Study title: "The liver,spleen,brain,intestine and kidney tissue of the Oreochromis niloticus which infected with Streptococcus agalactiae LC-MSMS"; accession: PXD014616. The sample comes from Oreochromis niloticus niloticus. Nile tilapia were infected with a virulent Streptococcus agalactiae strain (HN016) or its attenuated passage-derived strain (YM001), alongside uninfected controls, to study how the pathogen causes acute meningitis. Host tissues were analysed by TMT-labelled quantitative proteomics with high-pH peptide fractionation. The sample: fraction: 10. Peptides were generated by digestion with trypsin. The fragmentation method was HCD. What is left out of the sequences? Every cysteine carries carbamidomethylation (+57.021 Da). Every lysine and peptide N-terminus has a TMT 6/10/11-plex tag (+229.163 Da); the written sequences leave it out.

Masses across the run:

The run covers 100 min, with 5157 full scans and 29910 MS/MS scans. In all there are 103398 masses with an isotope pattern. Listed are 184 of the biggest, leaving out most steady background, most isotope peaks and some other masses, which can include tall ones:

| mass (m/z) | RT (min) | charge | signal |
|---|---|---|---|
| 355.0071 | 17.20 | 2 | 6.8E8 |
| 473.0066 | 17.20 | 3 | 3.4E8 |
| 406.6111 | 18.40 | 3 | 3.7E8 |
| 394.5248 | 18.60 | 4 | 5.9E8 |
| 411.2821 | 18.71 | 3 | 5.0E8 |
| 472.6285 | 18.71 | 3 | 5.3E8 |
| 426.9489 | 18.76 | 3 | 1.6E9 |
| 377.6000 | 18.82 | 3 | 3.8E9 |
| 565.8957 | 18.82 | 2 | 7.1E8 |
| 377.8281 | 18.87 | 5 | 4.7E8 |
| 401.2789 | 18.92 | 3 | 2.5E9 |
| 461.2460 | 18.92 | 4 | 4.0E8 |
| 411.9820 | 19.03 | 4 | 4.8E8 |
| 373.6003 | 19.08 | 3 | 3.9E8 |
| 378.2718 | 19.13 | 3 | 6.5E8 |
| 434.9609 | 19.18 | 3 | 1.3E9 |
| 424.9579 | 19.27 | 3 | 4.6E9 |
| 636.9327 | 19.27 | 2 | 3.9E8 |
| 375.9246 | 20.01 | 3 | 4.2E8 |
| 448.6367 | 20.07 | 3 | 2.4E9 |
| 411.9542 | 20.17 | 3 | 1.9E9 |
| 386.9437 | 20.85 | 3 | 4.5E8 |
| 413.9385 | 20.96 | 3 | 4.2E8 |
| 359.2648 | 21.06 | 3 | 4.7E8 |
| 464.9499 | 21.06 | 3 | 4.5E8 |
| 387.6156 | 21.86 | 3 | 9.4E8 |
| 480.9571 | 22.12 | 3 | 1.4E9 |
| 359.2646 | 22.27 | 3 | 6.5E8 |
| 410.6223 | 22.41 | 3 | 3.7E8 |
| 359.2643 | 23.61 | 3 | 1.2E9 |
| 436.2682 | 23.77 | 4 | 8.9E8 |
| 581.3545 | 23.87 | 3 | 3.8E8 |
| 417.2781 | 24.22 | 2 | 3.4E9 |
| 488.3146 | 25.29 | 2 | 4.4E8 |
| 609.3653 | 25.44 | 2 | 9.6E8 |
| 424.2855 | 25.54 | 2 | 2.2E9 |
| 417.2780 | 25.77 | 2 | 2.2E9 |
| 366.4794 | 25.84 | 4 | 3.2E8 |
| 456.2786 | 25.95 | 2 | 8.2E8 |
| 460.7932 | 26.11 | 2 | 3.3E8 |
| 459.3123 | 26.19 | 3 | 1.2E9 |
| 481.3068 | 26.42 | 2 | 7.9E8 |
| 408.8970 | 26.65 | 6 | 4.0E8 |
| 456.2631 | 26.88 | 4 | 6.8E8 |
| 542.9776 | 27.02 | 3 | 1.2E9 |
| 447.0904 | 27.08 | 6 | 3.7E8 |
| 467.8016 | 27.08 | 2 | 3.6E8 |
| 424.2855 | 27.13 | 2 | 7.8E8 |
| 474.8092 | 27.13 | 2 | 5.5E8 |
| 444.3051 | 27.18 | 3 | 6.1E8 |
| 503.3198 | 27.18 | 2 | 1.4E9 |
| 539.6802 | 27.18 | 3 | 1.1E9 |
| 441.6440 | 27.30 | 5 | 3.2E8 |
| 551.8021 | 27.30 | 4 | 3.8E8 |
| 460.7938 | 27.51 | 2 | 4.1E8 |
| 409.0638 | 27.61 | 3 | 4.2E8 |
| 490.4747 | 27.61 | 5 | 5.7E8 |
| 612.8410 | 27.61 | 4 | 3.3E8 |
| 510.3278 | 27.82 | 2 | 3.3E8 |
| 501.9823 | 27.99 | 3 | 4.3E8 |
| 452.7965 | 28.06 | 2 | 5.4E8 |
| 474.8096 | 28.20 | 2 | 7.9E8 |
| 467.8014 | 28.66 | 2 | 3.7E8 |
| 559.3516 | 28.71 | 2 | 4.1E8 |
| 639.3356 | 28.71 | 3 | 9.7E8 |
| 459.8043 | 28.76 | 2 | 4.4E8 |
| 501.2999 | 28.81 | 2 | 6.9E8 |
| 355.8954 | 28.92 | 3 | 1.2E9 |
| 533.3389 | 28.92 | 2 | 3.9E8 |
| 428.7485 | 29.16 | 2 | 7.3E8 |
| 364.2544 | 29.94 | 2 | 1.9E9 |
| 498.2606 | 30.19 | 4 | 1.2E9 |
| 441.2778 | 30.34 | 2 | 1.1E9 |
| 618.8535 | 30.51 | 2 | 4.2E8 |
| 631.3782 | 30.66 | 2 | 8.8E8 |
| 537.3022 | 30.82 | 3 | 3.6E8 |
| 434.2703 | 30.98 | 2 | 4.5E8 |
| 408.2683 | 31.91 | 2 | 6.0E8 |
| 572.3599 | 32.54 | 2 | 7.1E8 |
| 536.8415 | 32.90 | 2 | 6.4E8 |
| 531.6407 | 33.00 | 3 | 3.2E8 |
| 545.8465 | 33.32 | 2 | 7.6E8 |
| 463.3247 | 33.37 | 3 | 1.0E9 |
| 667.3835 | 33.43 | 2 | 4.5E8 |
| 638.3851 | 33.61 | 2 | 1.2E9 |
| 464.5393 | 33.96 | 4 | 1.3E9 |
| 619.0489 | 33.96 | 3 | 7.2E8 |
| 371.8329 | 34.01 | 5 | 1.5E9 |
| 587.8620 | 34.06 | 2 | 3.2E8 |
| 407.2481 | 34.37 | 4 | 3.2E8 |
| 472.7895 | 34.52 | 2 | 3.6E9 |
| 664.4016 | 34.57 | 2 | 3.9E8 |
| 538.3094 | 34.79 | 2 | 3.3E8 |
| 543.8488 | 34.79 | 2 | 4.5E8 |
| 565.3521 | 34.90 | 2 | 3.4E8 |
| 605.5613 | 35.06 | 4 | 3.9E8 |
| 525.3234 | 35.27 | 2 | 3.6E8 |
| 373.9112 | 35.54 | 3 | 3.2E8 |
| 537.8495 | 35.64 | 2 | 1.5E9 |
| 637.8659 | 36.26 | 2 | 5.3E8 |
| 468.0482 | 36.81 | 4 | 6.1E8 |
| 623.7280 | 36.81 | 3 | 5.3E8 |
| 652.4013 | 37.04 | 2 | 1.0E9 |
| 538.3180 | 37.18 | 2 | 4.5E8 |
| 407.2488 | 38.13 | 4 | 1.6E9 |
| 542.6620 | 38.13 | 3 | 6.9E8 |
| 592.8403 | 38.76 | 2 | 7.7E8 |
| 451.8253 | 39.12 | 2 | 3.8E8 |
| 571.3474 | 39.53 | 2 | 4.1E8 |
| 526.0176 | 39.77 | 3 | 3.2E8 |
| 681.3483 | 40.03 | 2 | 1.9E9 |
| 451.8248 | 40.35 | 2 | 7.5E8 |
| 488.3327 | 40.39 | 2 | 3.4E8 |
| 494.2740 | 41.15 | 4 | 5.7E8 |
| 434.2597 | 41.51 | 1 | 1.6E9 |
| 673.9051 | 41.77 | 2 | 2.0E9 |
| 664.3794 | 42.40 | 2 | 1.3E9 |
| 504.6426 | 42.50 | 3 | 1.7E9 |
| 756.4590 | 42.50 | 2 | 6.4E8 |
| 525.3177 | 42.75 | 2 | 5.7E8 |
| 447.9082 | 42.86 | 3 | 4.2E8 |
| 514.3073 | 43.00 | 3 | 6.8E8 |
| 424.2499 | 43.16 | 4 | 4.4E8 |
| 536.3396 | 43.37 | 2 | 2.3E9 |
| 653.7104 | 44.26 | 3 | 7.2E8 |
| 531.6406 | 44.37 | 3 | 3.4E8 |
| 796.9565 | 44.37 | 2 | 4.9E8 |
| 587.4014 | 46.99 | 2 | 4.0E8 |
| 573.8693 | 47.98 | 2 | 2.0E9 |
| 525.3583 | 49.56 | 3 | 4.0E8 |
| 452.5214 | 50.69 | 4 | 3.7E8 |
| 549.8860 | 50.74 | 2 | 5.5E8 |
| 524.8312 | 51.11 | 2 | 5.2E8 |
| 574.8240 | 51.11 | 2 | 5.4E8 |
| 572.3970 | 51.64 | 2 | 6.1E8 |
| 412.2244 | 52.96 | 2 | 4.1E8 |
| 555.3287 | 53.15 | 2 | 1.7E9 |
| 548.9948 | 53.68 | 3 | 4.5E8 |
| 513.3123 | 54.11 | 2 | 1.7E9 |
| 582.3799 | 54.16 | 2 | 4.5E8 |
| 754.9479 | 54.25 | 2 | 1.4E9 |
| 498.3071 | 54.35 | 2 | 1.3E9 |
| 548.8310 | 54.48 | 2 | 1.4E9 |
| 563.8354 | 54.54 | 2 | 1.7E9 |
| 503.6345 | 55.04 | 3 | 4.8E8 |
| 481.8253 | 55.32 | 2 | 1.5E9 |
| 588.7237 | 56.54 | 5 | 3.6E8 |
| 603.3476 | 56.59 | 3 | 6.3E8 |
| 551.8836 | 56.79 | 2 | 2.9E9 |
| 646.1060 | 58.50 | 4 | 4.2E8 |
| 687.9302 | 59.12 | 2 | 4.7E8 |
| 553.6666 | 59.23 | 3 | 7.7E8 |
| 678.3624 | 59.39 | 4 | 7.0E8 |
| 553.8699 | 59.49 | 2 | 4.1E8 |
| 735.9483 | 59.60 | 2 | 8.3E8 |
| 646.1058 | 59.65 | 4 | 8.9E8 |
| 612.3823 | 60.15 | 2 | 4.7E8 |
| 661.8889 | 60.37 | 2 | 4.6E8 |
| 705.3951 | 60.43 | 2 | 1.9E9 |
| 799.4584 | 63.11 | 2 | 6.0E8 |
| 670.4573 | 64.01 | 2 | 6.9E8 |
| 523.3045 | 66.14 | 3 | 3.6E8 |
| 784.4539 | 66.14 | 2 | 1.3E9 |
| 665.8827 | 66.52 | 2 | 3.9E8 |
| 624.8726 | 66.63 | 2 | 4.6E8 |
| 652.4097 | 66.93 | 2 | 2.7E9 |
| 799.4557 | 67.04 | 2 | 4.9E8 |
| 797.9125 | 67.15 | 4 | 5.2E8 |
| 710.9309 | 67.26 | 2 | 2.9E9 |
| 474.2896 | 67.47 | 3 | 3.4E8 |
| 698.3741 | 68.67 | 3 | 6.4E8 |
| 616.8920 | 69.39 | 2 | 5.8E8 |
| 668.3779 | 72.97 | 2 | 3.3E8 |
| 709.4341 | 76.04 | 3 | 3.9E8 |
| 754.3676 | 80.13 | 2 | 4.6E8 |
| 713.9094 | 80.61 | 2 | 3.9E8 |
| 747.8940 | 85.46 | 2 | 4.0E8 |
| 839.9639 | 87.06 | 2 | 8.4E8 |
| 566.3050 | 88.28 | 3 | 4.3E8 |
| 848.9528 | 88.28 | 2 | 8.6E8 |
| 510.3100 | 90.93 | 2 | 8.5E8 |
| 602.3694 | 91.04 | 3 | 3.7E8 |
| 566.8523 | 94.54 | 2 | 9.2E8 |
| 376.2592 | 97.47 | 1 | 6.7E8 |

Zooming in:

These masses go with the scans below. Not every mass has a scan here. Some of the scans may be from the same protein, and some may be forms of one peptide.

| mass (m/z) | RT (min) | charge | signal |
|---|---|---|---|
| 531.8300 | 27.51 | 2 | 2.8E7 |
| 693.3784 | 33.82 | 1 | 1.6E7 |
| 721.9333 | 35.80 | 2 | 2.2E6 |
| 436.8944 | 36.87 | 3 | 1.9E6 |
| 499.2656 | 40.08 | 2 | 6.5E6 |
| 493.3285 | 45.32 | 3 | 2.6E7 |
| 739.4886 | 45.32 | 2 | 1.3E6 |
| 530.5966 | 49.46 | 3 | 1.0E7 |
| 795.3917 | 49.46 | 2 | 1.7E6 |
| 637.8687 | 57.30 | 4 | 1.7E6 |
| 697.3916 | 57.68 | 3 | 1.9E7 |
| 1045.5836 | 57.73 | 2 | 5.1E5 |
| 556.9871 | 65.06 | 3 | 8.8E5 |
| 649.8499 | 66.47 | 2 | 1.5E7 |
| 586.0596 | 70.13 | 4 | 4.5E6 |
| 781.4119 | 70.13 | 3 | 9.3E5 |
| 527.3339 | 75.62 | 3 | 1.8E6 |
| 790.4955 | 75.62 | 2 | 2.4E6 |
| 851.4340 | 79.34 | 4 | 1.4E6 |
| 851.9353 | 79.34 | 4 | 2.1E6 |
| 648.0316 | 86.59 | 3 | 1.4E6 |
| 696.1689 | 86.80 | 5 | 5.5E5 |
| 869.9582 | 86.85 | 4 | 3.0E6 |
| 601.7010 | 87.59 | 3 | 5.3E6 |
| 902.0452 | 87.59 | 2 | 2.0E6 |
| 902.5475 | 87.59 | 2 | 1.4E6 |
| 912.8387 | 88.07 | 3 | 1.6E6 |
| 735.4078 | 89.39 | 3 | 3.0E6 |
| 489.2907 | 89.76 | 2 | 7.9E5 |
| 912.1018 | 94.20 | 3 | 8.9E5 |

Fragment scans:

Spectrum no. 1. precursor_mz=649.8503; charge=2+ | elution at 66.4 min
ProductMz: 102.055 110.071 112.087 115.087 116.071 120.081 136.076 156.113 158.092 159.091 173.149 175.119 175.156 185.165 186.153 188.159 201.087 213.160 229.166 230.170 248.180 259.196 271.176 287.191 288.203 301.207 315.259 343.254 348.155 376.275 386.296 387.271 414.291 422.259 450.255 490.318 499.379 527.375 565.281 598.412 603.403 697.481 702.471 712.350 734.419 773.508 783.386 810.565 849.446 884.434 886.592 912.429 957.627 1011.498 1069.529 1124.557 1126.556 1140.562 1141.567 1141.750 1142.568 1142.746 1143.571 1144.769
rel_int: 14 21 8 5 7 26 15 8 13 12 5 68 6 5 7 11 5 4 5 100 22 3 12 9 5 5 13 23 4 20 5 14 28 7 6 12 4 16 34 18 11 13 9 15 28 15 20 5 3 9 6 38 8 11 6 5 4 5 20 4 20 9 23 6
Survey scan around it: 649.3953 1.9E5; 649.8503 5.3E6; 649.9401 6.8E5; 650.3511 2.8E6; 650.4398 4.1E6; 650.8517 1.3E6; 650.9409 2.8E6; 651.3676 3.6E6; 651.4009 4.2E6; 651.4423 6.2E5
Sequence: GYDFAEVLR
How sure: 0.99
Protein: a variant or close relative of EH domain-containing protein 1 (EHD1, I3JCP4)
Peak annotations: 102.055 -> immonium E, 112.087 -> immonium R-NH3, 120.081 -> immonium F, 136.076 -> immonium Y, 158.092 -> y1-NH3, 175.119 -> y1, 230.170 -> whole tag, 259.196 -> a1, 271.176 -> y2-NH3, 287.191 -> b1, 288.203 -> y2, 348.155 -> internal-FAE, 387.271 -> y3, 422.259 -> a2, 450.255 -> b2, 565.281 -> b3, 712.350 -> b4, 734.419 -> y6, 783.386 -> b5, 849.446 -> y7, 884.434 -> a6, 912.429 -> b6, 1011.498 -> b7

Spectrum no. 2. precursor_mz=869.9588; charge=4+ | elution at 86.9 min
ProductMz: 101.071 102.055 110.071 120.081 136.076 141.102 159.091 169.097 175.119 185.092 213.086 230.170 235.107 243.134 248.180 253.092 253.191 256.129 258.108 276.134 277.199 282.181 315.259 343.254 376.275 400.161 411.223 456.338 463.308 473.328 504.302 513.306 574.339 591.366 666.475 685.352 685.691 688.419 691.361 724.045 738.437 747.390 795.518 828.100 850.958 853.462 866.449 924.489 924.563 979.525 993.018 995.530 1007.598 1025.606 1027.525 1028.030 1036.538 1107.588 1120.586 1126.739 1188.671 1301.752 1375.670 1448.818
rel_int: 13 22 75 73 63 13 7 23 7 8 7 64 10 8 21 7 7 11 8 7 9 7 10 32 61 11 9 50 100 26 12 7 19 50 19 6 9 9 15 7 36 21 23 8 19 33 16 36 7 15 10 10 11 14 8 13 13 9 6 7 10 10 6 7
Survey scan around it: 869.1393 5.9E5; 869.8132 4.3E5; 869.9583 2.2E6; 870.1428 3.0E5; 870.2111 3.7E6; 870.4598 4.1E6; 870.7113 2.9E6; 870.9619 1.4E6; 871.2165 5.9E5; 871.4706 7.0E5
Sequence: LLPLEETYLFHDFHSPALEAADFQSK
How sure: 0.99
Protein: a variant or close relative of EH domain-containing protein 1 (EHD1, I3JCP4)
Peak annotations: 101.071 -> immonium Q, 102.055 -> immonium E, 110.071 -> immonium H, 120.081 -> immonium F, 136.076 -> immonium Y, 141.102 -> internal-PA-CO, 169.097 -> internal-PA, 185.092 -> internal-SP, 230.170 -> whole tag, 243.134 -> internal-LE, 253.092 -> internal-HD, 256.129 -> internal-SPA, 258.108 -> internal-AAD, 276.134 -> internal-FQ, 282.181 -> internal-PAL, 315.259 -> a1, 343.254 -> b1, 376.275 -> y1, 400.161 -> internal-FHD, 411.223 -> internal-PALE, 456.338 -> b2, 463.308 -> y2, 574.339 -> y3-NH3, 591.366 -> y3, 666.475 -> b4, 691.361 -> b15 3+, 738.437 -> y4, 747.390 -> b17 3+, 795.518 -> b5, 828.100 -> b19 3+, 850.958 -> b12 2+, 853.462 -> y5, 924.563 -> b6, 993.018 -> b14 2+, 995.530 -> y7, 1007.598 -> b7-H2O, 1025.606 -> b7, 1027.525 -> b15-H2O 2+, 1028.030 -> b15-H2O 2+ M+1, 1036.538 -> b15 2+, 1120.586 -> b17 2+, 1188.671 -> b8, 1301.752 -> b9, 1448.818 -> b10

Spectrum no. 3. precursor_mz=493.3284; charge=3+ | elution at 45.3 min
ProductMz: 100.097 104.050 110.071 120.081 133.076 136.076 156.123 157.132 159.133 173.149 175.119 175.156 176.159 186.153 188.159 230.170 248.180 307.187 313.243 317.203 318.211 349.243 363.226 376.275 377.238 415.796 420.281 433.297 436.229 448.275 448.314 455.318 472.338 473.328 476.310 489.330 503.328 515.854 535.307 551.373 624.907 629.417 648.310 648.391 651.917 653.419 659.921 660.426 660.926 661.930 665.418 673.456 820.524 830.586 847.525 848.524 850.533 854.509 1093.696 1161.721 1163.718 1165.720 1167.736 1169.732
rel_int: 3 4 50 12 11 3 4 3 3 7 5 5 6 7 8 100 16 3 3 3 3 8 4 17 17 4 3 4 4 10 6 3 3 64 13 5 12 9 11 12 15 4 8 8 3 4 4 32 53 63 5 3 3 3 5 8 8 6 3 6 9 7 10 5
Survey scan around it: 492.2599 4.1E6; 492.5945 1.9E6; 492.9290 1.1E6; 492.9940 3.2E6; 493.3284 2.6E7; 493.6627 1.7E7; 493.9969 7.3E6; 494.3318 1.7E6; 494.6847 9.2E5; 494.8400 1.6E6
Sequence: FASLKPK
How sure: 0.99
Protein: EH domain-containing protein 1 (EHD1, I3JCP4)
Peak annotations: 120.081 -> immonium F, 230.170 -> whole tag, 349.243 -> a1, 376.275 -> y1, 377.238 -> b1, 415.796 -> y3 2+, 420.281 -> a2, 448.275 -> b2, 455.318 -> y2-H2O, 472.338 -> y4 2+, 473.328 -> y2, 503.328 -> b5 2+, 515.854 -> y5 2+, 535.307 -> b3, 551.373 -> y6 2+, 629.417 -> internal-ASLK, 648.391 -> b4, 830.586 -> y3

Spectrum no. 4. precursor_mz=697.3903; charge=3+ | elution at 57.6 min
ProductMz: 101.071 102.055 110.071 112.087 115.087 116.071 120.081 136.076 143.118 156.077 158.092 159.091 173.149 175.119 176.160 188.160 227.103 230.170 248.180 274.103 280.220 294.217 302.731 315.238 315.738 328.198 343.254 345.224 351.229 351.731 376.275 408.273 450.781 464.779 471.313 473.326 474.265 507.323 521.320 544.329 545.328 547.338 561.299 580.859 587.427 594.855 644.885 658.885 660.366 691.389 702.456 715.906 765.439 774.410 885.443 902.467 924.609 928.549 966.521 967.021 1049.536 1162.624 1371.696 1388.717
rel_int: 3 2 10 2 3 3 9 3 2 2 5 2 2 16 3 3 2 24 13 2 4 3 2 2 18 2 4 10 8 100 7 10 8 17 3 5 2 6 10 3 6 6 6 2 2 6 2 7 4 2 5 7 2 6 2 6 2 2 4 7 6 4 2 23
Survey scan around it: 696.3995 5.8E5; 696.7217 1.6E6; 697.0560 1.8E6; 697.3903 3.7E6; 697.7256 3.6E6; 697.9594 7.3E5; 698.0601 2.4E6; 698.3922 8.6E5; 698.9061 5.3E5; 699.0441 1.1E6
Sequence: KDPELFQNVSEGLR
How sure: 0.99
Protein: EH domain-containing protein 1 (EHD1, I3JCP4)
Peak annotations: 101.071 -> immonium Q, 102.055 -> immonium E, 112.087 -> immonium R-NH3, 120.081 -> immonium F, 158.092 -> y1-NH3, 175.119 -> y1, 227.103 -> internal-PE, 230.170 -> whole tag, 274.103 -> internal-SEG, 294.217 -> b1 2+, 328.198 -> y3-NH3, 345.224 -> y3, 351.731 -> b2 2+, 464.779 -> b4 2+, 474.265 -> y4, 521.320 -> b5 2+, 561.299 -> y5, 587.427 -> b1, 594.855 -> b6 2+, 658.885 -> b7 2+, 660.366 -> y6, 691.389 -> prec-H2O 3+, 702.456 -> b2, 715.906 -> b8 2+, 765.439 -> b9 2+, 774.410 -> y7, 885.443 -> y8-NH3, 902.467 -> y8, 928.549 -> b4, 1049.536 -> y9, 1162.624 -> y10, 1371.696 -> y12-NH3, 1388.717 -> y12

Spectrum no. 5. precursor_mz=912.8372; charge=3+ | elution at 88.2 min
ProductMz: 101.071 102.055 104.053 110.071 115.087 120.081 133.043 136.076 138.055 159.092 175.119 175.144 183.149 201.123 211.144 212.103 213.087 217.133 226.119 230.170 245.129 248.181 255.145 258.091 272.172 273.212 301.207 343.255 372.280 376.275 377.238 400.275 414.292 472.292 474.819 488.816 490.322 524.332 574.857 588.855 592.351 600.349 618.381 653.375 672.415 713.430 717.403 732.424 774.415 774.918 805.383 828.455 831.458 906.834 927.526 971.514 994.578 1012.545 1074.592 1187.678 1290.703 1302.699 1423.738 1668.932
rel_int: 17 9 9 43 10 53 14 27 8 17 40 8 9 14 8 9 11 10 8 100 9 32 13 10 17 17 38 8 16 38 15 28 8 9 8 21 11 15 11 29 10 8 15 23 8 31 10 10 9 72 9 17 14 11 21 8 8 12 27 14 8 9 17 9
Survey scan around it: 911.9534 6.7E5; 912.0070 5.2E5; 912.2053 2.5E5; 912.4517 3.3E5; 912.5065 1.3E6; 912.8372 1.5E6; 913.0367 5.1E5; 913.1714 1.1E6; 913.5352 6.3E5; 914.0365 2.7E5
Sequence: KLFEAEEQDLFVDIQSLPR as its M+1 isotope
How sure: 0.99
Protein: EH domain-containing protein 1 (EHD1, I3JCP4)
Peak annotations: 101.071 -> immonium Q, 102.055 -> immonium E, 120.081 -> immonium F, 175.119 -> y1, 230.170 -> whole tag, 255.145 -> y2-NH3, 272.172 -> y2, 472.292 -> y4, 488.816 -> b4 2+, 524.332 -> b5 2+, 588.855 -> b6 2+, 600.349 -> y5, 653.375 -> b7 2+, 713.430 -> y6, 717.403 -> b8 2+, 774.918 -> b9 2+, 828.455 -> y7, 831.458 -> b10 2+, 906.834 -> prec-NH3 3+, 927.526 -> y8, 1074.592 -> y9, 1187.678 -> y10, 1302.699 -> y11

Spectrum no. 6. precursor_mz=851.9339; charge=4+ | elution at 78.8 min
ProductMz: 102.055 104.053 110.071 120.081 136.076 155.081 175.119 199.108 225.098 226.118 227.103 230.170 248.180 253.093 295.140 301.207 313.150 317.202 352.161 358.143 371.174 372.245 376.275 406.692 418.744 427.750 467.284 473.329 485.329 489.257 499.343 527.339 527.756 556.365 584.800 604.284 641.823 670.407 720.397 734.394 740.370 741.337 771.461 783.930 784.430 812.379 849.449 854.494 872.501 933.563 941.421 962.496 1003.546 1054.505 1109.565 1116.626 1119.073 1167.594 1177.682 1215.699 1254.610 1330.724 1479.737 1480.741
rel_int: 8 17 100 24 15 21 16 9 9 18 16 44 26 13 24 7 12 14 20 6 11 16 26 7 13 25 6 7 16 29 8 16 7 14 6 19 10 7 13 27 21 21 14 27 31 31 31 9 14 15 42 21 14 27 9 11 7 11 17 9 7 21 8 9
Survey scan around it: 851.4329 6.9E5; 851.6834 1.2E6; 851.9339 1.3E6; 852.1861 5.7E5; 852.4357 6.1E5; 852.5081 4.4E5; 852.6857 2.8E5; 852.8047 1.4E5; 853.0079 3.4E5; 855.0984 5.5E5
Sequence: AALAGGTTMIVDHVMPEPGASLIEAHDQWR as its M+2 isotope
How sure: 0.99
Protein: Dihydropyrimidinase like 3 (dpysl3, A0A669EML9)
Peak annotations: 102.055 -> immonium E, 104.053 -> immonium M, 110.071 -> immonium H, 155.081 -> internal-PG, 175.119 -> y1, 199.108 -> internal-PE-CO, 225.098 -> internal-DH-CO, 226.118 -> internal-PGA, 227.103 -> internal-PE, 230.170 -> whole tag, 253.093 -> internal-DH, 301.207 -> b1, 313.150 -> internal-PGAS, 352.161 -> internal-VDH, 358.143 -> internal-MPE, 371.174 -> y5 2+, 372.245 -> b2, 406.692 -> y6 2+, 485.329 -> b3, 489.257 -> y3, 527.756 -> y8 2+, 556.365 -> b4, 604.284 -> y4, 670.407 -> b6, 734.394 -> b13 2+, 740.370 -> y13 2+, 741.337 -> y5, 771.461 -> b7, 783.930 -> b14 2+, 784.430 -> b14 2+ M+1, 812.379 -> y6, 849.449 -> b15 2+, 854.494 -> b8-H2O, 872.501 -> b8, 941.421 -> y7, 962.496 -> b17 2+, 1003.546 -> b9, 1054.505 -> y8, 1109.565 -> b21-H2O 2+, 1116.626 -> b10, 1167.594 -> y9, 1215.699 -> b11, 1254.610 -> y10, 1330.724 -> b12, 1479.737 -> y13, 1480.741 -> y13 M+1

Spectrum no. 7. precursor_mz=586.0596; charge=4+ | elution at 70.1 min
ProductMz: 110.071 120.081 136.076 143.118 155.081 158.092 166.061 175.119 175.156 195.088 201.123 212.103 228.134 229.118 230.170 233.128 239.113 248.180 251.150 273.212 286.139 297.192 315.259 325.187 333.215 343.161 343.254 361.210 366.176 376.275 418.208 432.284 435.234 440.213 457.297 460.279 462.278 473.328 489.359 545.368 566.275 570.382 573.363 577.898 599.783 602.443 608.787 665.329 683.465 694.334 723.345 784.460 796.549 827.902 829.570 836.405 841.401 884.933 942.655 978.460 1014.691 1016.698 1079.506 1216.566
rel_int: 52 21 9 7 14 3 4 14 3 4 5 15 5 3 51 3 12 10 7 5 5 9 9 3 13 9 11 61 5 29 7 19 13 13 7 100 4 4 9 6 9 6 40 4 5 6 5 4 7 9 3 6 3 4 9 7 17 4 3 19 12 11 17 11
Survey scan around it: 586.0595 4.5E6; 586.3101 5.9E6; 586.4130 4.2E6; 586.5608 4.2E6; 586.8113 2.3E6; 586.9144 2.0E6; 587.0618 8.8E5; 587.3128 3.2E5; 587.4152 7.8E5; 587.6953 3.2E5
Sequence: MVIPGGIDIHTHFQMPYR
How sure: 0.99
Protein: Dihydropyrimidinase like 3 (dpysl3, A0A669EML9)
Peak annotations: 110.071 -> immonium H, 120.081 -> immonium F, 136.076 -> immonium Y, 155.081 -> internal-PG, 158.092 -> y1-NH3, 175.119 -> y1, 201.123 -> internal-ID-CO, 212.103 -> internal-PGG, 228.134 -> internal-GGI, 229.118 -> internal-ID, 230.170 -> whole tag, 239.113 -> internal-HT, 251.150 -> internal-IH, 286.139 -> internal-GID, 325.187 -> internal-IPGG, 333.215 -> a1, 343.161 -> internal-GGID, 361.210 -> b1, 366.176 -> internal-DIH, 418.208 -> y3-NH3, 432.284 -> a2, 435.234 -> y3, 440.213 -> internal-PGGID, 460.279 -> b2, 545.368 -> a3, 566.275 -> y4, 573.363 -> b3, 599.783 -> y9-H2O 2+, 608.787 -> y9 2+, 665.329 -> y10 2+, 694.334 -> y5, 784.460 -> b6, 836.405 -> y14 2+, 841.401 -> y6, 884.933 -> y15 2+, 978.460 -> y7, 1079.506 -> y8, 1216.566 -> y9

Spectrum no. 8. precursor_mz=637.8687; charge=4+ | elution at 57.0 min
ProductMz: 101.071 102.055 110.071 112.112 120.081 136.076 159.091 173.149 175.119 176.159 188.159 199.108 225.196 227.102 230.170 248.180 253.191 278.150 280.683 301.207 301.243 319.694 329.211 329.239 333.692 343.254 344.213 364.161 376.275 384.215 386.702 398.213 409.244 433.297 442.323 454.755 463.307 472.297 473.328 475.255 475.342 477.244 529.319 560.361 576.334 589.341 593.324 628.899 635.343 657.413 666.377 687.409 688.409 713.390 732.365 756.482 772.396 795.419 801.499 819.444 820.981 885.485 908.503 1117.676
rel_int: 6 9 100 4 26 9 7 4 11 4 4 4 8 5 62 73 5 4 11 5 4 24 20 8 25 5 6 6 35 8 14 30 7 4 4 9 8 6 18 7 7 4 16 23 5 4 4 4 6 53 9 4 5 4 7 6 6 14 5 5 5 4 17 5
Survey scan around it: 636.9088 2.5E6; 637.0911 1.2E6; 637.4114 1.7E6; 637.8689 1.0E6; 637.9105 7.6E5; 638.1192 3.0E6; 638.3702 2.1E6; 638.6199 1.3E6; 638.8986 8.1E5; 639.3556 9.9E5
Sequence: LEGHELPPTLPEHLVPPSK
How sure: 0.99
Protein: EH domain-containing protein 1 (EHD1, I3JCP4)
Peak annotations: 102.055 -> immonium E, 110.071 -> immonium H, 199.108 -> internal-PT, 227.102 -> internal-PE, 230.170 -> whole tag, 280.683 -> y3 2+, 329.211 -> y4 2+, 333.692 -> b4 2+, 343.254 -> b1, 364.161 -> internal-PEH, 376.275 -> y1, 398.213 -> b5 2+, 409.244 -> internal-LPPT, 454.755 -> b6 2+, 463.307 -> y2, 472.297 -> b2, 477.244 -> internal-HELP, 529.319 -> b3, 560.361 -> y3, 593.324 -> b9-H2O 2+, 635.343 -> internal-PPTLPE, 657.413 -> y4, 666.377 -> b4, 756.482 -> y5, 795.419 -> b5, 820.981 -> y13 2+, 908.503 -> b6

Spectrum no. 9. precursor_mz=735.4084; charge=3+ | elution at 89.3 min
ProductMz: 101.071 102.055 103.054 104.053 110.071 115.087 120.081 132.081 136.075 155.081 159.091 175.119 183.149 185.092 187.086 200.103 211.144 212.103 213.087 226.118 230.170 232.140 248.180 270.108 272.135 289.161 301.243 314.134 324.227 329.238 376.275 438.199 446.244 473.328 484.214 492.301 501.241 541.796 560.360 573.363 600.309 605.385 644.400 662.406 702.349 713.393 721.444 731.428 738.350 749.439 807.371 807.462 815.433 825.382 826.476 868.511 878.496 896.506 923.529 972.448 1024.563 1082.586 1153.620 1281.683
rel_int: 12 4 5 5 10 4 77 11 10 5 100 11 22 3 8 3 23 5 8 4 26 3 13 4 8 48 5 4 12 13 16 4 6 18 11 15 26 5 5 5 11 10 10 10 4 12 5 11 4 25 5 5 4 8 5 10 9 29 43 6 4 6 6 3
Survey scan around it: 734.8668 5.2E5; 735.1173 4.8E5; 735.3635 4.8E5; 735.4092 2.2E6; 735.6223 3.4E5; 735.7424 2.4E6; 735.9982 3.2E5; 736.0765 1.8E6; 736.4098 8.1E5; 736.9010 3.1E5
Sequence: VYIGSFWAQPLLVPDNR
How sure: 0.99
Protein: EH domain-containing protein 1 (EHD1, I3JCP4)
Peak annotations: 101.071 -> immonium Q, 120.081 -> immonium F, 136.075 -> immonium Y, 159.091 -> immonium W, 175.119 -> y1, 183.149 -> internal-PL-CO, 185.092 -> internal-PD-CO, 200.103 -> internal-AQ, 211.144 -> internal-PL, 213.087 -> internal-PD, 226.118 -> internal-QP, 230.170 -> whole tag, 272.135 -> y2-NH3, 289.161 -> y2, 301.243 -> a1, 324.227 -> internal-PLL, 329.238 -> b1, 484.214 -> y4-NH3, 492.301 -> b2, 501.241 -> y4, 600.309 -> y5, 605.385 -> b3, 644.400 -> b4-H2O, 662.406 -> b4, 713.393 -> y6, 721.444 -> a5, 731.428 -> b5-H2O, 749.439 -> b5, 826.476 -> y7, 868.511 -> a6, 878.496 -> b6-H2O, 896.506 -> b6, 923.529 -> y8, 1082.586 -> b7, 1153.620 -> b8, 1281.683 -> b9

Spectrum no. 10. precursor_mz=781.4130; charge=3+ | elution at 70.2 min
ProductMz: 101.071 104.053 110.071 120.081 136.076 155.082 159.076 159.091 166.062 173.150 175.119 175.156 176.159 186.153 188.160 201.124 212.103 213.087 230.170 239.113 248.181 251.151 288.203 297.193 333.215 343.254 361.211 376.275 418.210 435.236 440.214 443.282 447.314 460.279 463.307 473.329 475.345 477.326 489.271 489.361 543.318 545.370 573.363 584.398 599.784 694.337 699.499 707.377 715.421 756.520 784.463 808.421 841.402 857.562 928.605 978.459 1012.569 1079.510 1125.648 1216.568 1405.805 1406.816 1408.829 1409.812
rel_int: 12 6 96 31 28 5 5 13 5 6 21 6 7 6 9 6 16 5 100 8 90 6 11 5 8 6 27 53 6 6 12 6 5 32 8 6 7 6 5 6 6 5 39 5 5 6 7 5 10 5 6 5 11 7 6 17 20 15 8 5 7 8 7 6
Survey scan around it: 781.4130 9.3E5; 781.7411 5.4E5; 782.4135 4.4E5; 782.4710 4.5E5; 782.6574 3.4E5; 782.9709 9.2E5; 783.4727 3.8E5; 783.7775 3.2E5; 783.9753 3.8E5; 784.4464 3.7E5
Sequence: MVIPGGIDIHTHFQMPYR as its M+1 isotope
How sure: 0.99
Protein: Dihydropyrimidinase like 3 (dpysl3, A0A669EML9)
Peak annotations: 101.071 -> immonium Q, 104.053 -> immonium M, 110.071 -> immonium H, 120.081 -> immonium F, 136.076 -> immonium Y, 155.082 -> internal-PG, 175.119 -> y1, 212.103 -> internal-PGG, 230.170 -> whole tag, 239.113 -> internal-HT, 251.151 -> internal-IH, 333.215 -> a1, 361.211 -> b1, 418.210 -> y3-NH3, 435.236 -> y3, 440.214 -> internal-PGGID, 460.279 -> b2, 545.370 -> a3, 573.363 -> b3, 599.784 -> y9-H2O 2+, 694.337 -> y5, 784.463 -> b6, 841.402 -> y6, 978.459 -> y7, 1012.569 -> b8, 1079.510 -> y8, 1125.648 -> b9, 1216.568 -> y9

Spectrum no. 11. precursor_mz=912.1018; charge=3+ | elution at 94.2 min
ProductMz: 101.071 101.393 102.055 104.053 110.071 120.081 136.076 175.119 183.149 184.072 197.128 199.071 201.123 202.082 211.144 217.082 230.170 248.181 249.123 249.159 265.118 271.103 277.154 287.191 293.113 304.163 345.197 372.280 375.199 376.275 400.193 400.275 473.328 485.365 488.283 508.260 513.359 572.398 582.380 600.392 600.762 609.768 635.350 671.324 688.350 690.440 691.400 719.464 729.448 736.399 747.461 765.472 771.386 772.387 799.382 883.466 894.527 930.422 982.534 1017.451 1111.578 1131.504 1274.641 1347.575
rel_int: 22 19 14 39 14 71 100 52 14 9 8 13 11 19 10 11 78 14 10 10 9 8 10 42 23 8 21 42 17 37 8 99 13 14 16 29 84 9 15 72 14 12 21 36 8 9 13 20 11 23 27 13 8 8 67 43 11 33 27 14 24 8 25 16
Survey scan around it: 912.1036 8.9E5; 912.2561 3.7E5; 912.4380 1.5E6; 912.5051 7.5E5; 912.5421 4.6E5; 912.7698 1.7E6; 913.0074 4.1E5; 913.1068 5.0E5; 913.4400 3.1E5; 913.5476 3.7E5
Sequence: DYYQMSNSELYEVFTFLAER
How sure: 0.99
Protein: Dihydropyrimidinase like 3 (dpysl3, A0A669EML9)
Peak annotations: 101.071 -> immonium Q, 102.055 -> immonium E, 104.053 -> immonium M, 120.081 -> immonium F, 136.076 -> immonium Y, 175.119 -> y1, 184.072 -> internal-SN-H2O, 199.071 -> internal-SE-H2O, 202.082 -> internal-SN, 217.082 -> internal-SE, 230.170 -> whole tag, 249.123 -> internal-FT, 249.159 -> internal-LY-CO, 265.118 -> internal-YE-CO, 277.154 -> internal-LY, 293.113 -> internal-YE, 304.163 -> y2, 345.197 -> b1, 375.199 -> y3, 488.283 -> y4, 508.260 -> b2, 635.350 -> y5, 671.324 -> b3, 736.399 -> y6, 771.386 -> a4, 799.382 -> b4, 883.466 -> y7, 930.422 -> b5, 982.534 -> y8, 1017.451 -> b6, 1111.578 -> y9, 1131.504 -> b7, 1274.641 -> y10, 1347.575 -> b9

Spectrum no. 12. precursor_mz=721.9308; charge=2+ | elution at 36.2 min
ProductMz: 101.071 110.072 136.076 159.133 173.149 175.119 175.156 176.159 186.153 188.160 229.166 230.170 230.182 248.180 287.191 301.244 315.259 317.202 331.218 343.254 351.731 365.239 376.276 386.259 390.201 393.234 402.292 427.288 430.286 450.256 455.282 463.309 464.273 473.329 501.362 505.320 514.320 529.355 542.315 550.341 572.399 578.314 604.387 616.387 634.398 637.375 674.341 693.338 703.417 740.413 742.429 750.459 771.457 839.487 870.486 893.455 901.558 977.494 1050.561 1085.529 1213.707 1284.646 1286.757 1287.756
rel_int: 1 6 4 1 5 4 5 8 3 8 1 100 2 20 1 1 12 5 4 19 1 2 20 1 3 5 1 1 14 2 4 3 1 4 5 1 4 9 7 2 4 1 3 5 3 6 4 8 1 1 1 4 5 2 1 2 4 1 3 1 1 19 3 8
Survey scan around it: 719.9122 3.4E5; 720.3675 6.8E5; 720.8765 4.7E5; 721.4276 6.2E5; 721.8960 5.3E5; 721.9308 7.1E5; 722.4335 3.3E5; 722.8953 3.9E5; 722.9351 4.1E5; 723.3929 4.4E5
Sequence: not identified

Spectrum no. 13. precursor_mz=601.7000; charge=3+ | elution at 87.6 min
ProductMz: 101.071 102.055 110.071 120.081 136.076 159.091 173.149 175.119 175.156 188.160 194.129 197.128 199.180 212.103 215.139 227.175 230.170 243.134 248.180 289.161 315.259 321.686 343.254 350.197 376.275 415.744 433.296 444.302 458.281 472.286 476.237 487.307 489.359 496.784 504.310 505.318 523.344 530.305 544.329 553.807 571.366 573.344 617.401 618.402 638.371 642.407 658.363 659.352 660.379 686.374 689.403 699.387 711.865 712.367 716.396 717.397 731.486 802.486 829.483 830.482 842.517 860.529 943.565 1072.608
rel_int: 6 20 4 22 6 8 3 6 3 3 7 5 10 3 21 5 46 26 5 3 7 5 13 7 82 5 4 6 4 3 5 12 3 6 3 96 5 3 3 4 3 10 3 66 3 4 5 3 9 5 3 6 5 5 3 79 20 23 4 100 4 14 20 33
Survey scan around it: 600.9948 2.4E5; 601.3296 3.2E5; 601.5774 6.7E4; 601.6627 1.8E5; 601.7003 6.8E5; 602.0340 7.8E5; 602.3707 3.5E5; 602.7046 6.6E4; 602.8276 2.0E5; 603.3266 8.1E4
Sequence: ITESGLIEILEK
How sure: 0.99
Protein: Programmed cell death protein 5 (PDCD5, I3JE37)
Peak annotations: 102.055 -> immonium E, 199.180 -> internal-LI-CO, 215.139 -> internal-IE-CO, 227.175 -> internal-LI, 230.170 -> whole tag, 243.134 -> internal-IE, 315.259 -> a1, 343.254 -> b1, 376.275 -> y1, 444.302 -> b2, 487.307 -> y6 2+, 505.318 -> y2, 573.344 -> b3, 618.402 -> y3, 660.379 -> b4, 689.403 -> a5, 699.387 -> b5-H2O, 717.397 -> b5, 731.486 -> y4, 802.486 -> a6, 830.482 -> b6, 842.517 -> y5-H2O, 860.529 -> y5, 943.565 -> b7, 1072.608 -> b8

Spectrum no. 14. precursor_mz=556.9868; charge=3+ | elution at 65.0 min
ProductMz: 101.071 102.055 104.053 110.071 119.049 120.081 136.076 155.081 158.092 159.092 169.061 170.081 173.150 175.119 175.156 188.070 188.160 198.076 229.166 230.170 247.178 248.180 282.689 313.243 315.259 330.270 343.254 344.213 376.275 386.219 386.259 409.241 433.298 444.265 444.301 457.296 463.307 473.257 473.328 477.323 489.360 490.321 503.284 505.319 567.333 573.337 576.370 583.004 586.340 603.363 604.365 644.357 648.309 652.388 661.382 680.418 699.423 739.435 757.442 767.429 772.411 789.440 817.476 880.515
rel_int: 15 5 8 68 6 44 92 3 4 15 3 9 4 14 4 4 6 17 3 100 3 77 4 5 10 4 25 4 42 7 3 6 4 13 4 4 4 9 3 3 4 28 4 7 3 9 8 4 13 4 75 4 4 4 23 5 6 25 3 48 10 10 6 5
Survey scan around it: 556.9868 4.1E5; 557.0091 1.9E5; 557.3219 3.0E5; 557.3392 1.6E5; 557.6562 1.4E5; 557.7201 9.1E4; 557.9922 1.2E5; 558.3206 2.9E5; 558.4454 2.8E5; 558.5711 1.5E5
Sequence: LFNYIQGNNK
How sure: 0.90
Protein: Heme binding protein 2 (A0A669BRI7)
Peak annotations: 101.071 -> immonium Q, 120.081 -> immonium F, 136.076 -> immonium Y, 230.170 -> whole tag, 315.259 -> a1, 343.254 -> b1, 376.275 -> y1, 490.321 -> b2, 576.370 -> a3, 604.365 -> b3, 644.357 -> y4-NH3, 661.382 -> y4, 739.435 -> a4, 767.429 -> b4, 772.411 -> y5-NH3, 789.440 -> y5, 880.515 -> b5

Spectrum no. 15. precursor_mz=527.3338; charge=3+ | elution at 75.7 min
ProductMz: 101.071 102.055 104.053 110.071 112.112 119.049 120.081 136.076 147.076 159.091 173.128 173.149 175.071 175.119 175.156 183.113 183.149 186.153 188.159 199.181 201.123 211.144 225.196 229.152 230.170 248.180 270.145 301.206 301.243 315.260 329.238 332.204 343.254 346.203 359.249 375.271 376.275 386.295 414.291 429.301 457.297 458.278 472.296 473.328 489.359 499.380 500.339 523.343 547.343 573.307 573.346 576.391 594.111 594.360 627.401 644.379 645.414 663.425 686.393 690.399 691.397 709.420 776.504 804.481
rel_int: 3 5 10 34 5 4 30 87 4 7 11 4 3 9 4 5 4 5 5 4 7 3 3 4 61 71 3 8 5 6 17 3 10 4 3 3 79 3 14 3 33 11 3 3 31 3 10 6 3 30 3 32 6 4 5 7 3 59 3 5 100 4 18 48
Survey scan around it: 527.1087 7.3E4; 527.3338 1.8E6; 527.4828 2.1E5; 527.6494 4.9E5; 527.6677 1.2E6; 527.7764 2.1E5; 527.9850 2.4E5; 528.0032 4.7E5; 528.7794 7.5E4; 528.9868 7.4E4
Sequence: VQAYIISSLK
How sure: 0.99
Protein: EH domain-containing protein 1 (EHD1, I3JCP4)
Peak annotations: 101.071 -> immonium Q, 136.076 -> immonium Y, 147.076 -> internal-SS-CO, 173.128 -> internal-IS-CO, 175.071 -> internal-SS, 183.113 -> internal-IS-H2O, 201.123 -> internal-IS, 230.170 -> whole tag, 301.243 -> a1, 329.238 -> b1, 359.249 -> y1-NH3, 376.275 -> y1, 429.301 -> a2, 457.297 -> b2, 489.359 -> y2, 500.339 -> a3, 576.391 -> y3, 645.414 -> y4-H2O, 663.425 -> y4, 691.397 -> b4, 776.504 -> y5, 804.481 -> b5

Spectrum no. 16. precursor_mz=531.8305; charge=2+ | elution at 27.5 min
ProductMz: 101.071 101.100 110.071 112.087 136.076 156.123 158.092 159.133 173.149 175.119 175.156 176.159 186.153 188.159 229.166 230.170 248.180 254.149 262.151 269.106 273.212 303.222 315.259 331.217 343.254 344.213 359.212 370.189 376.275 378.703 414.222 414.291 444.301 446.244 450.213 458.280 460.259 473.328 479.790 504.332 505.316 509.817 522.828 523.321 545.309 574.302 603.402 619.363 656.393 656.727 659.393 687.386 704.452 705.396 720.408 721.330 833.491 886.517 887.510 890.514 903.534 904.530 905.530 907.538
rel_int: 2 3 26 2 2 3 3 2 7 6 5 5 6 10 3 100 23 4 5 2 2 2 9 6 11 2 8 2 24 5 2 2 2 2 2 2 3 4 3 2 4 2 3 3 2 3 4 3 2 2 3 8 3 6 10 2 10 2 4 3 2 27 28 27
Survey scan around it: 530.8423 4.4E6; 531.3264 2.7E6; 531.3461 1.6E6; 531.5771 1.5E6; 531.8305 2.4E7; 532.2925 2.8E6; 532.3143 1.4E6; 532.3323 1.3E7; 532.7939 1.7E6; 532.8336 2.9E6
Sequence: unidentified

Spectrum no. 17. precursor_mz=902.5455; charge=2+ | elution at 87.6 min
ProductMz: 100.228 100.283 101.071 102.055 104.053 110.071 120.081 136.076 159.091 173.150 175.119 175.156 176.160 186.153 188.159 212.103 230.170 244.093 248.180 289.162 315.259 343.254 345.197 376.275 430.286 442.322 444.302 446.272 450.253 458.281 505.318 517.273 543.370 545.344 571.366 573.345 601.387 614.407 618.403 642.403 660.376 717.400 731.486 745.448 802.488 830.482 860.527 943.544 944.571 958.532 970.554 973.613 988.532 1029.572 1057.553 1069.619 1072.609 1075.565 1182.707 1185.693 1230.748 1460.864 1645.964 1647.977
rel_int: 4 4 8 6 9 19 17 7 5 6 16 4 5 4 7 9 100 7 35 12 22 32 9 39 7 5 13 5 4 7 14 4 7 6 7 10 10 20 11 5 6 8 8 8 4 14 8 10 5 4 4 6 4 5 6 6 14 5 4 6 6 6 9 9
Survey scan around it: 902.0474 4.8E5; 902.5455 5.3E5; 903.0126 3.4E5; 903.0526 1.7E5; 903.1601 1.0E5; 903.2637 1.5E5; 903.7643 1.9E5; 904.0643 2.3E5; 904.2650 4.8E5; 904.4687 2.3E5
Sequence: ITESGLIEILEK as its M+1 isotope
How sure: 0.99
Protein: Programmed cell death protein 5 (PDCD5, I3JE37)
Peak annotations: 102.055 -> immonium E, 230.170 -> whole tag, 315.259 -> a1, 343.254 -> b1, 376.275 -> y1, 444.302 -> b2, 505.318 -> y2, 545.344 -> a3, 573.345 -> b3, 618.403 -> y3, 660.376 -> b4, 717.400 -> b5, 731.486 -> y4, 802.488 -> a6, 830.482 -> b6, 860.527 -> y5, 973.613 -> y6, 1072.609 -> b8, 1185.693 -> b9, 1230.748 -> y9

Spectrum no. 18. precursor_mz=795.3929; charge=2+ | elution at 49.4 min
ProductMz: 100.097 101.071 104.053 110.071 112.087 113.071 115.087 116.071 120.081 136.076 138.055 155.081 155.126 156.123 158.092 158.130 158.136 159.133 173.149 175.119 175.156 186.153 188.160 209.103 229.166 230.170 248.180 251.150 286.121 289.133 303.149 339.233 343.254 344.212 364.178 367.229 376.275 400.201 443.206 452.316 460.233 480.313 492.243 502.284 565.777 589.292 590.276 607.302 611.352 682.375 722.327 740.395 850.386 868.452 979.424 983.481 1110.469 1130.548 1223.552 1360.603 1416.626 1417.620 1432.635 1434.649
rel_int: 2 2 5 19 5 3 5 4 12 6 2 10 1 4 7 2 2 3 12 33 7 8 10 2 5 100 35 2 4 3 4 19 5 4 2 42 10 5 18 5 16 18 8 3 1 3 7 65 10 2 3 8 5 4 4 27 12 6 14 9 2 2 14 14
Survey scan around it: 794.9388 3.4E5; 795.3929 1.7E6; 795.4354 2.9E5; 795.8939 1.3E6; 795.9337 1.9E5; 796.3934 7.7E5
Sequence: HLMEQDFPGMR
How sure: 0.99
Protein: EH domain-containing protein 1 (EHD1, I3JCP4)
Peak annotations: 101.071 -> immonium Q, 104.053 -> immonium M, 110.071 -> immonium H, 112.087 -> immonium R-NH3, 120.081 -> immonium F, 155.081 -> internal-PG, 158.092 -> y1-NH3, 175.119 -> y1, 230.170 -> whole tag, 286.121 -> internal-PGM, 289.133 -> y2-NH3, 339.233 -> a1, 367.229 -> b1, 443.206 -> y4-NH3, 452.316 -> a2, 460.233 -> y4, 480.313 -> b2, 492.243 -> b6 2+, 565.777 -> b7 2+, 590.276 -> y5-NH3, 607.302 -> y5, 611.352 -> b3, 722.327 -> y6, 740.395 -> b4, 850.386 -> y7, 868.452 -> b5, 979.424 -> y8, 983.481 -> b6, 1110.469 -> y9, 1130.548 -> b7, 1223.552 -> y10

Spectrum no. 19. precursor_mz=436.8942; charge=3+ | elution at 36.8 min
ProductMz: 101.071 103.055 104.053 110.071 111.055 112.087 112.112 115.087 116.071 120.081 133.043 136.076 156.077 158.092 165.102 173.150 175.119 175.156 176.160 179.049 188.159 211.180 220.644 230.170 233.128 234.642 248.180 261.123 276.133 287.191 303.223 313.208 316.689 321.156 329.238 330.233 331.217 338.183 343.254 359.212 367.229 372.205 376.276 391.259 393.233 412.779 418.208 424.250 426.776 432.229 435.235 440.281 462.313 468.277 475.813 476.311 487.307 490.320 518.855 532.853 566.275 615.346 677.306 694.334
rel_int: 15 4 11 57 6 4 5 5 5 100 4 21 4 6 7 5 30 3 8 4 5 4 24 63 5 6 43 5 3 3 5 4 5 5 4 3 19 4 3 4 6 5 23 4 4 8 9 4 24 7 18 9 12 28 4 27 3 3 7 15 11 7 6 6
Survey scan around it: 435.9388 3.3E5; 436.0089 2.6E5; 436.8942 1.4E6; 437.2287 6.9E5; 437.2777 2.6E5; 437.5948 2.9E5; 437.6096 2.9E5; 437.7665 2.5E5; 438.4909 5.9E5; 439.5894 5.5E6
Compared with scan 7, this peptide measures about 1032.55 Da lighter. Recurring here: scan 7's y1, y3, y4 and y5.
Sequence: THFQMPYR
How sure: 0.99
Protein: Dihydropyrimidinase like 3 (dpysl3, A0A669EML9)
Peak annotations: 101.071 -> immonium Q, 104.053 -> immonium M, 110.071 -> immonium H, 112.087 -> immonium R-NH3, 120.081 -> immonium F, 136.076 -> immonium Y, 158.092 -> y1-NH3, 175.119 -> y1, 230.170 -> whole tag, 233.128 -> internal-PY-CO, 234.642 -> b2 2+, 261.123 -> internal-PY, 276.133 -> internal-FQ, 303.223 -> a1, 321.156 -> y2-NH3, 331.217 -> b1, 338.183 -> y2, 372.205 -> b4 2+, 418.208 -> y3-NH3, 435.235 -> y3, 440.281 -> a2, 468.277 -> b2, 566.275 -> y4, 615.346 -> b3, 677.306 -> y5-NH3, 694.334 -> y5

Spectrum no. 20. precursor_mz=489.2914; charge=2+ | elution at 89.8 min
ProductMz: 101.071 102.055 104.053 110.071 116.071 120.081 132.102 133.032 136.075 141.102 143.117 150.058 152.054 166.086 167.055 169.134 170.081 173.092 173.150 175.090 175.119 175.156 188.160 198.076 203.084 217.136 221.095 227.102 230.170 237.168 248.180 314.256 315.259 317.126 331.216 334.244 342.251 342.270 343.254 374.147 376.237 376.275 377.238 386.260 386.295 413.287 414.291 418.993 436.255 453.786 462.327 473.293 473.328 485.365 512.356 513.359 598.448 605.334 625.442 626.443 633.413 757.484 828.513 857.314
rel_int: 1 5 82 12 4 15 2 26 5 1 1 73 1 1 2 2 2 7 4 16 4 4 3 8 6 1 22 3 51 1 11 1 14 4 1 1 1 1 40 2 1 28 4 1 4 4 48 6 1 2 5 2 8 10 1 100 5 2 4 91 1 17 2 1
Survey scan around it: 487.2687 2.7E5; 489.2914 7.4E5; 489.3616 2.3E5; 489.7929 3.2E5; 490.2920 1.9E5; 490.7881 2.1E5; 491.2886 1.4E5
Sequence: IAVLMAM
How sure: 0.98
Protein: a variant or close relative of EH domain-containing protein 1 (EHD1, I3JCP4)
Peak annotations: 104.053 -> immonium M, 150.058 -> y1, 203.084 -> y2-H2O, 221.095 -> y2, 230.170 -> whole tag, 315.259 -> a1, 343.254 -> b1, 386.295 -> a2, 414.291 -> b2, 485.365 -> a3, 513.359 -> b3, 598.448 -> a4, 626.443 -> b4, 757.484 -> b5, 828.513 -> b6

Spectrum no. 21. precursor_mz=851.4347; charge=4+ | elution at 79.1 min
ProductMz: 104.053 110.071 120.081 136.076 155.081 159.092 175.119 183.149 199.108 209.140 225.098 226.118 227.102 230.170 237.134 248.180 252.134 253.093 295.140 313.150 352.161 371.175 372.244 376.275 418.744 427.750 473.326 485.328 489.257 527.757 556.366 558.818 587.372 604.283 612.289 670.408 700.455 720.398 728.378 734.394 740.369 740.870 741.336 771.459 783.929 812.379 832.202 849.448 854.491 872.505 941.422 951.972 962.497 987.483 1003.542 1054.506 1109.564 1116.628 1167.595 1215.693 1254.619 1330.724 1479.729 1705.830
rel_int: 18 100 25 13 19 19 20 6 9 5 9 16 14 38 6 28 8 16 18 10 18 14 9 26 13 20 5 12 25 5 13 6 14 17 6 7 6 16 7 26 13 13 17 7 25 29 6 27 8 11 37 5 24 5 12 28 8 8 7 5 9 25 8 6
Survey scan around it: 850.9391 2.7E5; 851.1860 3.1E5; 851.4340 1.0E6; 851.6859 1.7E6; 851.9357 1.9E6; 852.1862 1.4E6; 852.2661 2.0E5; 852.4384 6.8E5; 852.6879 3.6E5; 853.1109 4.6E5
Sequence: AALAGGTTMIVDHVMPEPGASLIEAHDQWR
How sure: 0.99
Protein: Dihydropyrimidinase like 3 (dpysl3, A0A669EML9)
Peak annotations: 104.053 -> immonium M, 110.071 -> immonium H, 155.081 -> internal-PG, 159.092 -> immonium W, 175.119 -> y1, 199.108 -> internal-PE-CO, 209.140 -> internal-HV-CO, 225.098 -> internal-DH-CO, 226.118 -> internal-PGA, 227.102 -> internal-PE, 230.170 -> whole tag, 237.134 -> internal-HV, 253.093 -> internal-DH, 313.150 -> internal-PGAS, 352.161 -> internal-VDH, 371.175 -> y5 2+, 372.244 -> b2, 485.328 -> b3, 489.257 -> y3, 527.757 -> y8 2+, 556.366 -> b4, 604.283 -> y4, 670.408 -> b6, 734.394 -> b13 2+, 740.369 -> y13 2+, 740.870 -> y13 2+ M+1, 741.336 -> y5, 771.459 -> b7, 783.929 -> b14 2+, 812.379 -> y6, 849.448 -> b15 2+, 854.491 -> b8-H2O, 872.505 -> b8, 941.422 -> y7, 962.497 -> b17 2+, 1003.542 -> b9, 1054.506 -> y8, 1109.564 -> b21-H2O 2+, 1116.628 -> b10, 1167.595 -> y9, 1215.693 -> b11, 1254.619 -> y10, 1330.724 -> b12, 1479.729 -> y13, 1705.830 -> y15

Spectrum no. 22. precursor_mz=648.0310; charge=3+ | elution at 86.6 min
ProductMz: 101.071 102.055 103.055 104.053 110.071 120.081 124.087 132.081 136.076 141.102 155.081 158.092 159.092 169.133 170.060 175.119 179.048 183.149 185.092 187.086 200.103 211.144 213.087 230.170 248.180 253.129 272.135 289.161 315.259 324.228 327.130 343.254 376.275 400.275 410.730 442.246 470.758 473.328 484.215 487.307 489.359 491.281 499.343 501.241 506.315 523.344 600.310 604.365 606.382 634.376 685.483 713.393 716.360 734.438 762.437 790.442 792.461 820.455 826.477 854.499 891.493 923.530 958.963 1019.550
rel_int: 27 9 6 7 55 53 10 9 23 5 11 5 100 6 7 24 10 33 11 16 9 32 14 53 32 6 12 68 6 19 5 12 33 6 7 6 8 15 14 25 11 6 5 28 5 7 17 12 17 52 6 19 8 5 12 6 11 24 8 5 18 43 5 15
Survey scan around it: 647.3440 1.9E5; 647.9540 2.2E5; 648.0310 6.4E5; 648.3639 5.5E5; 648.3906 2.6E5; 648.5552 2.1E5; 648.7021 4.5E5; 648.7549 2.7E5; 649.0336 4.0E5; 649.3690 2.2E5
Against scan 9, the neutral mass is about 262.13 Da lighter. The peaks in common include that scan's y1, y2, y4, y5, y6, y7 and y8. Moved by the same mass: that scan's b3 to 343.254 (b1 here), b4 to 400.275 (b2 here), b5 to 487.307 (b3 here), b6 to 634.376 (b4 here), b7 to 820.455 (b5 here).
Sequence: IGSFWAQPLLVPDNR
How sure: 0.99
Protein: EH domain-containing protein 1 (EHD1, I3JCP4)
Peak annotations: 101.071 -> immonium Q, 120.081 -> immonium F, 158.092 -> y1-NH3, 159.092 -> immonium W, 175.119 -> y1, 183.149 -> internal-PL-CO, 185.092 -> internal-PD-CO, 200.103 -> internal-AQ, 211.144 -> internal-PL, 213.087 -> internal-PD, 230.170 -> whole tag, 272.135 -> y2-NH3, 289.161 -> y2, 315.259 -> a1, 324.228 -> internal-PLL, 327.130 -> internal-PDN, 343.254 -> b1, 400.275 -> b2, 484.215 -> y4-NH3, 487.307 -> b3, 501.241 -> y4, 600.310 -> y5, 606.382 -> a4, 634.376 -> b4, 713.393 -> y6, 792.461 -> a5, 820.455 -> b5, 826.477 -> y7, 891.493 -> b6, 923.530 -> y8, 1019.550 -> b7

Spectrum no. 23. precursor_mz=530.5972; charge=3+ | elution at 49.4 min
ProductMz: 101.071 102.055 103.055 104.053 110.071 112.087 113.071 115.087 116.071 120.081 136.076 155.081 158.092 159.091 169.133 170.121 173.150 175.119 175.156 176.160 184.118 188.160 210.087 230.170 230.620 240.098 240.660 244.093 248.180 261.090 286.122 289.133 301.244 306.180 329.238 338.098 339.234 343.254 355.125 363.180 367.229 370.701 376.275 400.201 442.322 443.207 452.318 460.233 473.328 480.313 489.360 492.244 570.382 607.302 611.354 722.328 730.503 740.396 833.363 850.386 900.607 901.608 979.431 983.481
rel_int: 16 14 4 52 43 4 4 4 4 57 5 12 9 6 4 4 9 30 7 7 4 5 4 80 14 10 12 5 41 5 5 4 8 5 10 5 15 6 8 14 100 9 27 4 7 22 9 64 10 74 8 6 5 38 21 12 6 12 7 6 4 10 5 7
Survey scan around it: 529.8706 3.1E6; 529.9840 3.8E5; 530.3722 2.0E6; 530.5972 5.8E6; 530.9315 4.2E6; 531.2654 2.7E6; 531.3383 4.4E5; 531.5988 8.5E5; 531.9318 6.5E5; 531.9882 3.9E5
The same neutral mass as scan 18, at another charge and at about the same time. Shared peaks include that scan's b6, b6 2+, y1, y4, y5, y6, y7 and y8.
Sequence: HLMEQDFPGMR
How sure: 0.99
Protein: EH domain-containing protein 1 (EHD1, I3JCP4)
Peak annotations: 101.071 -> immonium Q, 102.055 -> immonium E, 104.053 -> immonium M, 110.071 -> immonium H, 112.087 -> immonium R-NH3, 120.081 -> immonium F, 155.081 -> internal-PG, 158.092 -> y1-NH3, 175.119 -> y1, 184.118 -> b1 2+, 230.170 -> whole tag, 230.620 -> y4 2+, 240.660 -> b2 2+, 244.093 -> internal-QD, 261.090 -> internal-ME, 286.122 -> internal-PGM, 289.133 -> y2-NH3, 306.180 -> b3 2+, 339.234 -> a1, 363.180 -> y3, 367.229 -> b1, 370.701 -> b4 2+, 443.207 -> y4-NH3, 452.318 -> a2, 460.233 -> y4, 480.313 -> b2, 492.244 -> b6 2+, 607.302 -> y5, 611.354 -> b3, 722.328 -> y6, 740.396 -> b4, 833.363 -> y7-NH3, 850.386 -> y7, 979.431 -> y8, 983.481 -> b6

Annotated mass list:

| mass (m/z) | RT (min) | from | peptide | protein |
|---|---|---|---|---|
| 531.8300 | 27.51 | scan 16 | no label | - |
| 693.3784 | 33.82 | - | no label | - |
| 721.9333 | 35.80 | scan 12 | no label | - |
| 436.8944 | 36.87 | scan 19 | THFQMPYR | dpysl3 |
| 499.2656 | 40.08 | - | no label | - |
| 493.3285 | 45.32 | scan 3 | FASLKPK | EHD1 |
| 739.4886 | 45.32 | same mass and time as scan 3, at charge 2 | FASLKPK | EHD1 |
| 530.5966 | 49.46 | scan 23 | HLMEQDFPGMR | EHD1 |
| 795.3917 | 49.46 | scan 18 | HLMEQDFPGMR | EHD1 |
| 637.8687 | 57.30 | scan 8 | LEGHELPPTLPEHLVPPSK | EHD1 |
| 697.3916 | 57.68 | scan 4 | KDPELFQNVSEGLR | EHD1 |
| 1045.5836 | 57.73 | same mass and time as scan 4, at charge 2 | KDPELFQNVSEGLR | EHD1 |
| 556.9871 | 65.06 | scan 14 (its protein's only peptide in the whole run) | LFNYIQGNNK | Heme binding protein 2 (A0A669BRI7) (rests on one peptide) |
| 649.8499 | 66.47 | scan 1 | GYDFAEVLR | a variant or close relative of EHD1 |
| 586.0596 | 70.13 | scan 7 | MVIPGGIDIHTHFQMPYR | dpysl3 |
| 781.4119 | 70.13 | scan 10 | MVIPGGIDIHTHFQMPYR as its M+1 isotope | dpysl3 |
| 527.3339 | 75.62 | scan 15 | VQAYIISSLK | EHD1 |
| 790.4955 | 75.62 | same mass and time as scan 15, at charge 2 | VQAYIISSLK | EHD1 |
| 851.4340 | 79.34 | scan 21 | AALAGGTTMIVDHVMPEPGASLIEAHDQWR | dpysl3 |
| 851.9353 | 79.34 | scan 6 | AALAGGTTMIVDHVMPEPGASLIEAHDQWR as its M+2 isotope | dpysl3 |
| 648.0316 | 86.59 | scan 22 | IGSFWAQPLLVPDNR | EHD1 |
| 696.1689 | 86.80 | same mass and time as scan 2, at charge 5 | LLPLEETYLFHDFHSPALEAADFQSK | a variant or close relative of EHD1 |
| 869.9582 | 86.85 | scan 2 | LLPLEETYLFHDFHSPALEAADFQSK | a variant or close relative of EHD1 |
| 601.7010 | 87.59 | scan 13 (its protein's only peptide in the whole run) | ITESGLIEILEK | PDCD5 (rests on one peptide) |
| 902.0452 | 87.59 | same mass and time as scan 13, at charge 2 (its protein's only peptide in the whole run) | ITESGLIEILEK | PDCD5 (rests on one peptide) |
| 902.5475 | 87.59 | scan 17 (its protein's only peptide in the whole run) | ITESGLIEILEK as its M+1 isotope | PDCD5 (rests on one peptide) |
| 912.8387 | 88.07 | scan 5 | KLFEAEEQDLFVDIQSLPR as its M+1 isotope | EHD1 |
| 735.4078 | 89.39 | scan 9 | VYIGSFWAQPLLVPDNR | EHD1 |
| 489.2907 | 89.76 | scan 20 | IAVLMAM | a variant or close relative of EHD1 |
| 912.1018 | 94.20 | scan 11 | DYYQMSNSELYEVFTFLAER | dpysl3 |

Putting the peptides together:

- Scans 1, 2, 3, 4, 5, 8, 9, 15, 18, 20, 22 and 23: 11 peptides of EH domain-containing protein 1 (EHD1, I3JCP4) or of its close relatives.
- Scans 6, 7, 10, 11, 19 and 21: 4 peptides of Dihydropyrimidinase like 3 (dpysl3, A0A669EML9). These scans cover residues 173-190, 204-233 and 281-300 of its 675 residues.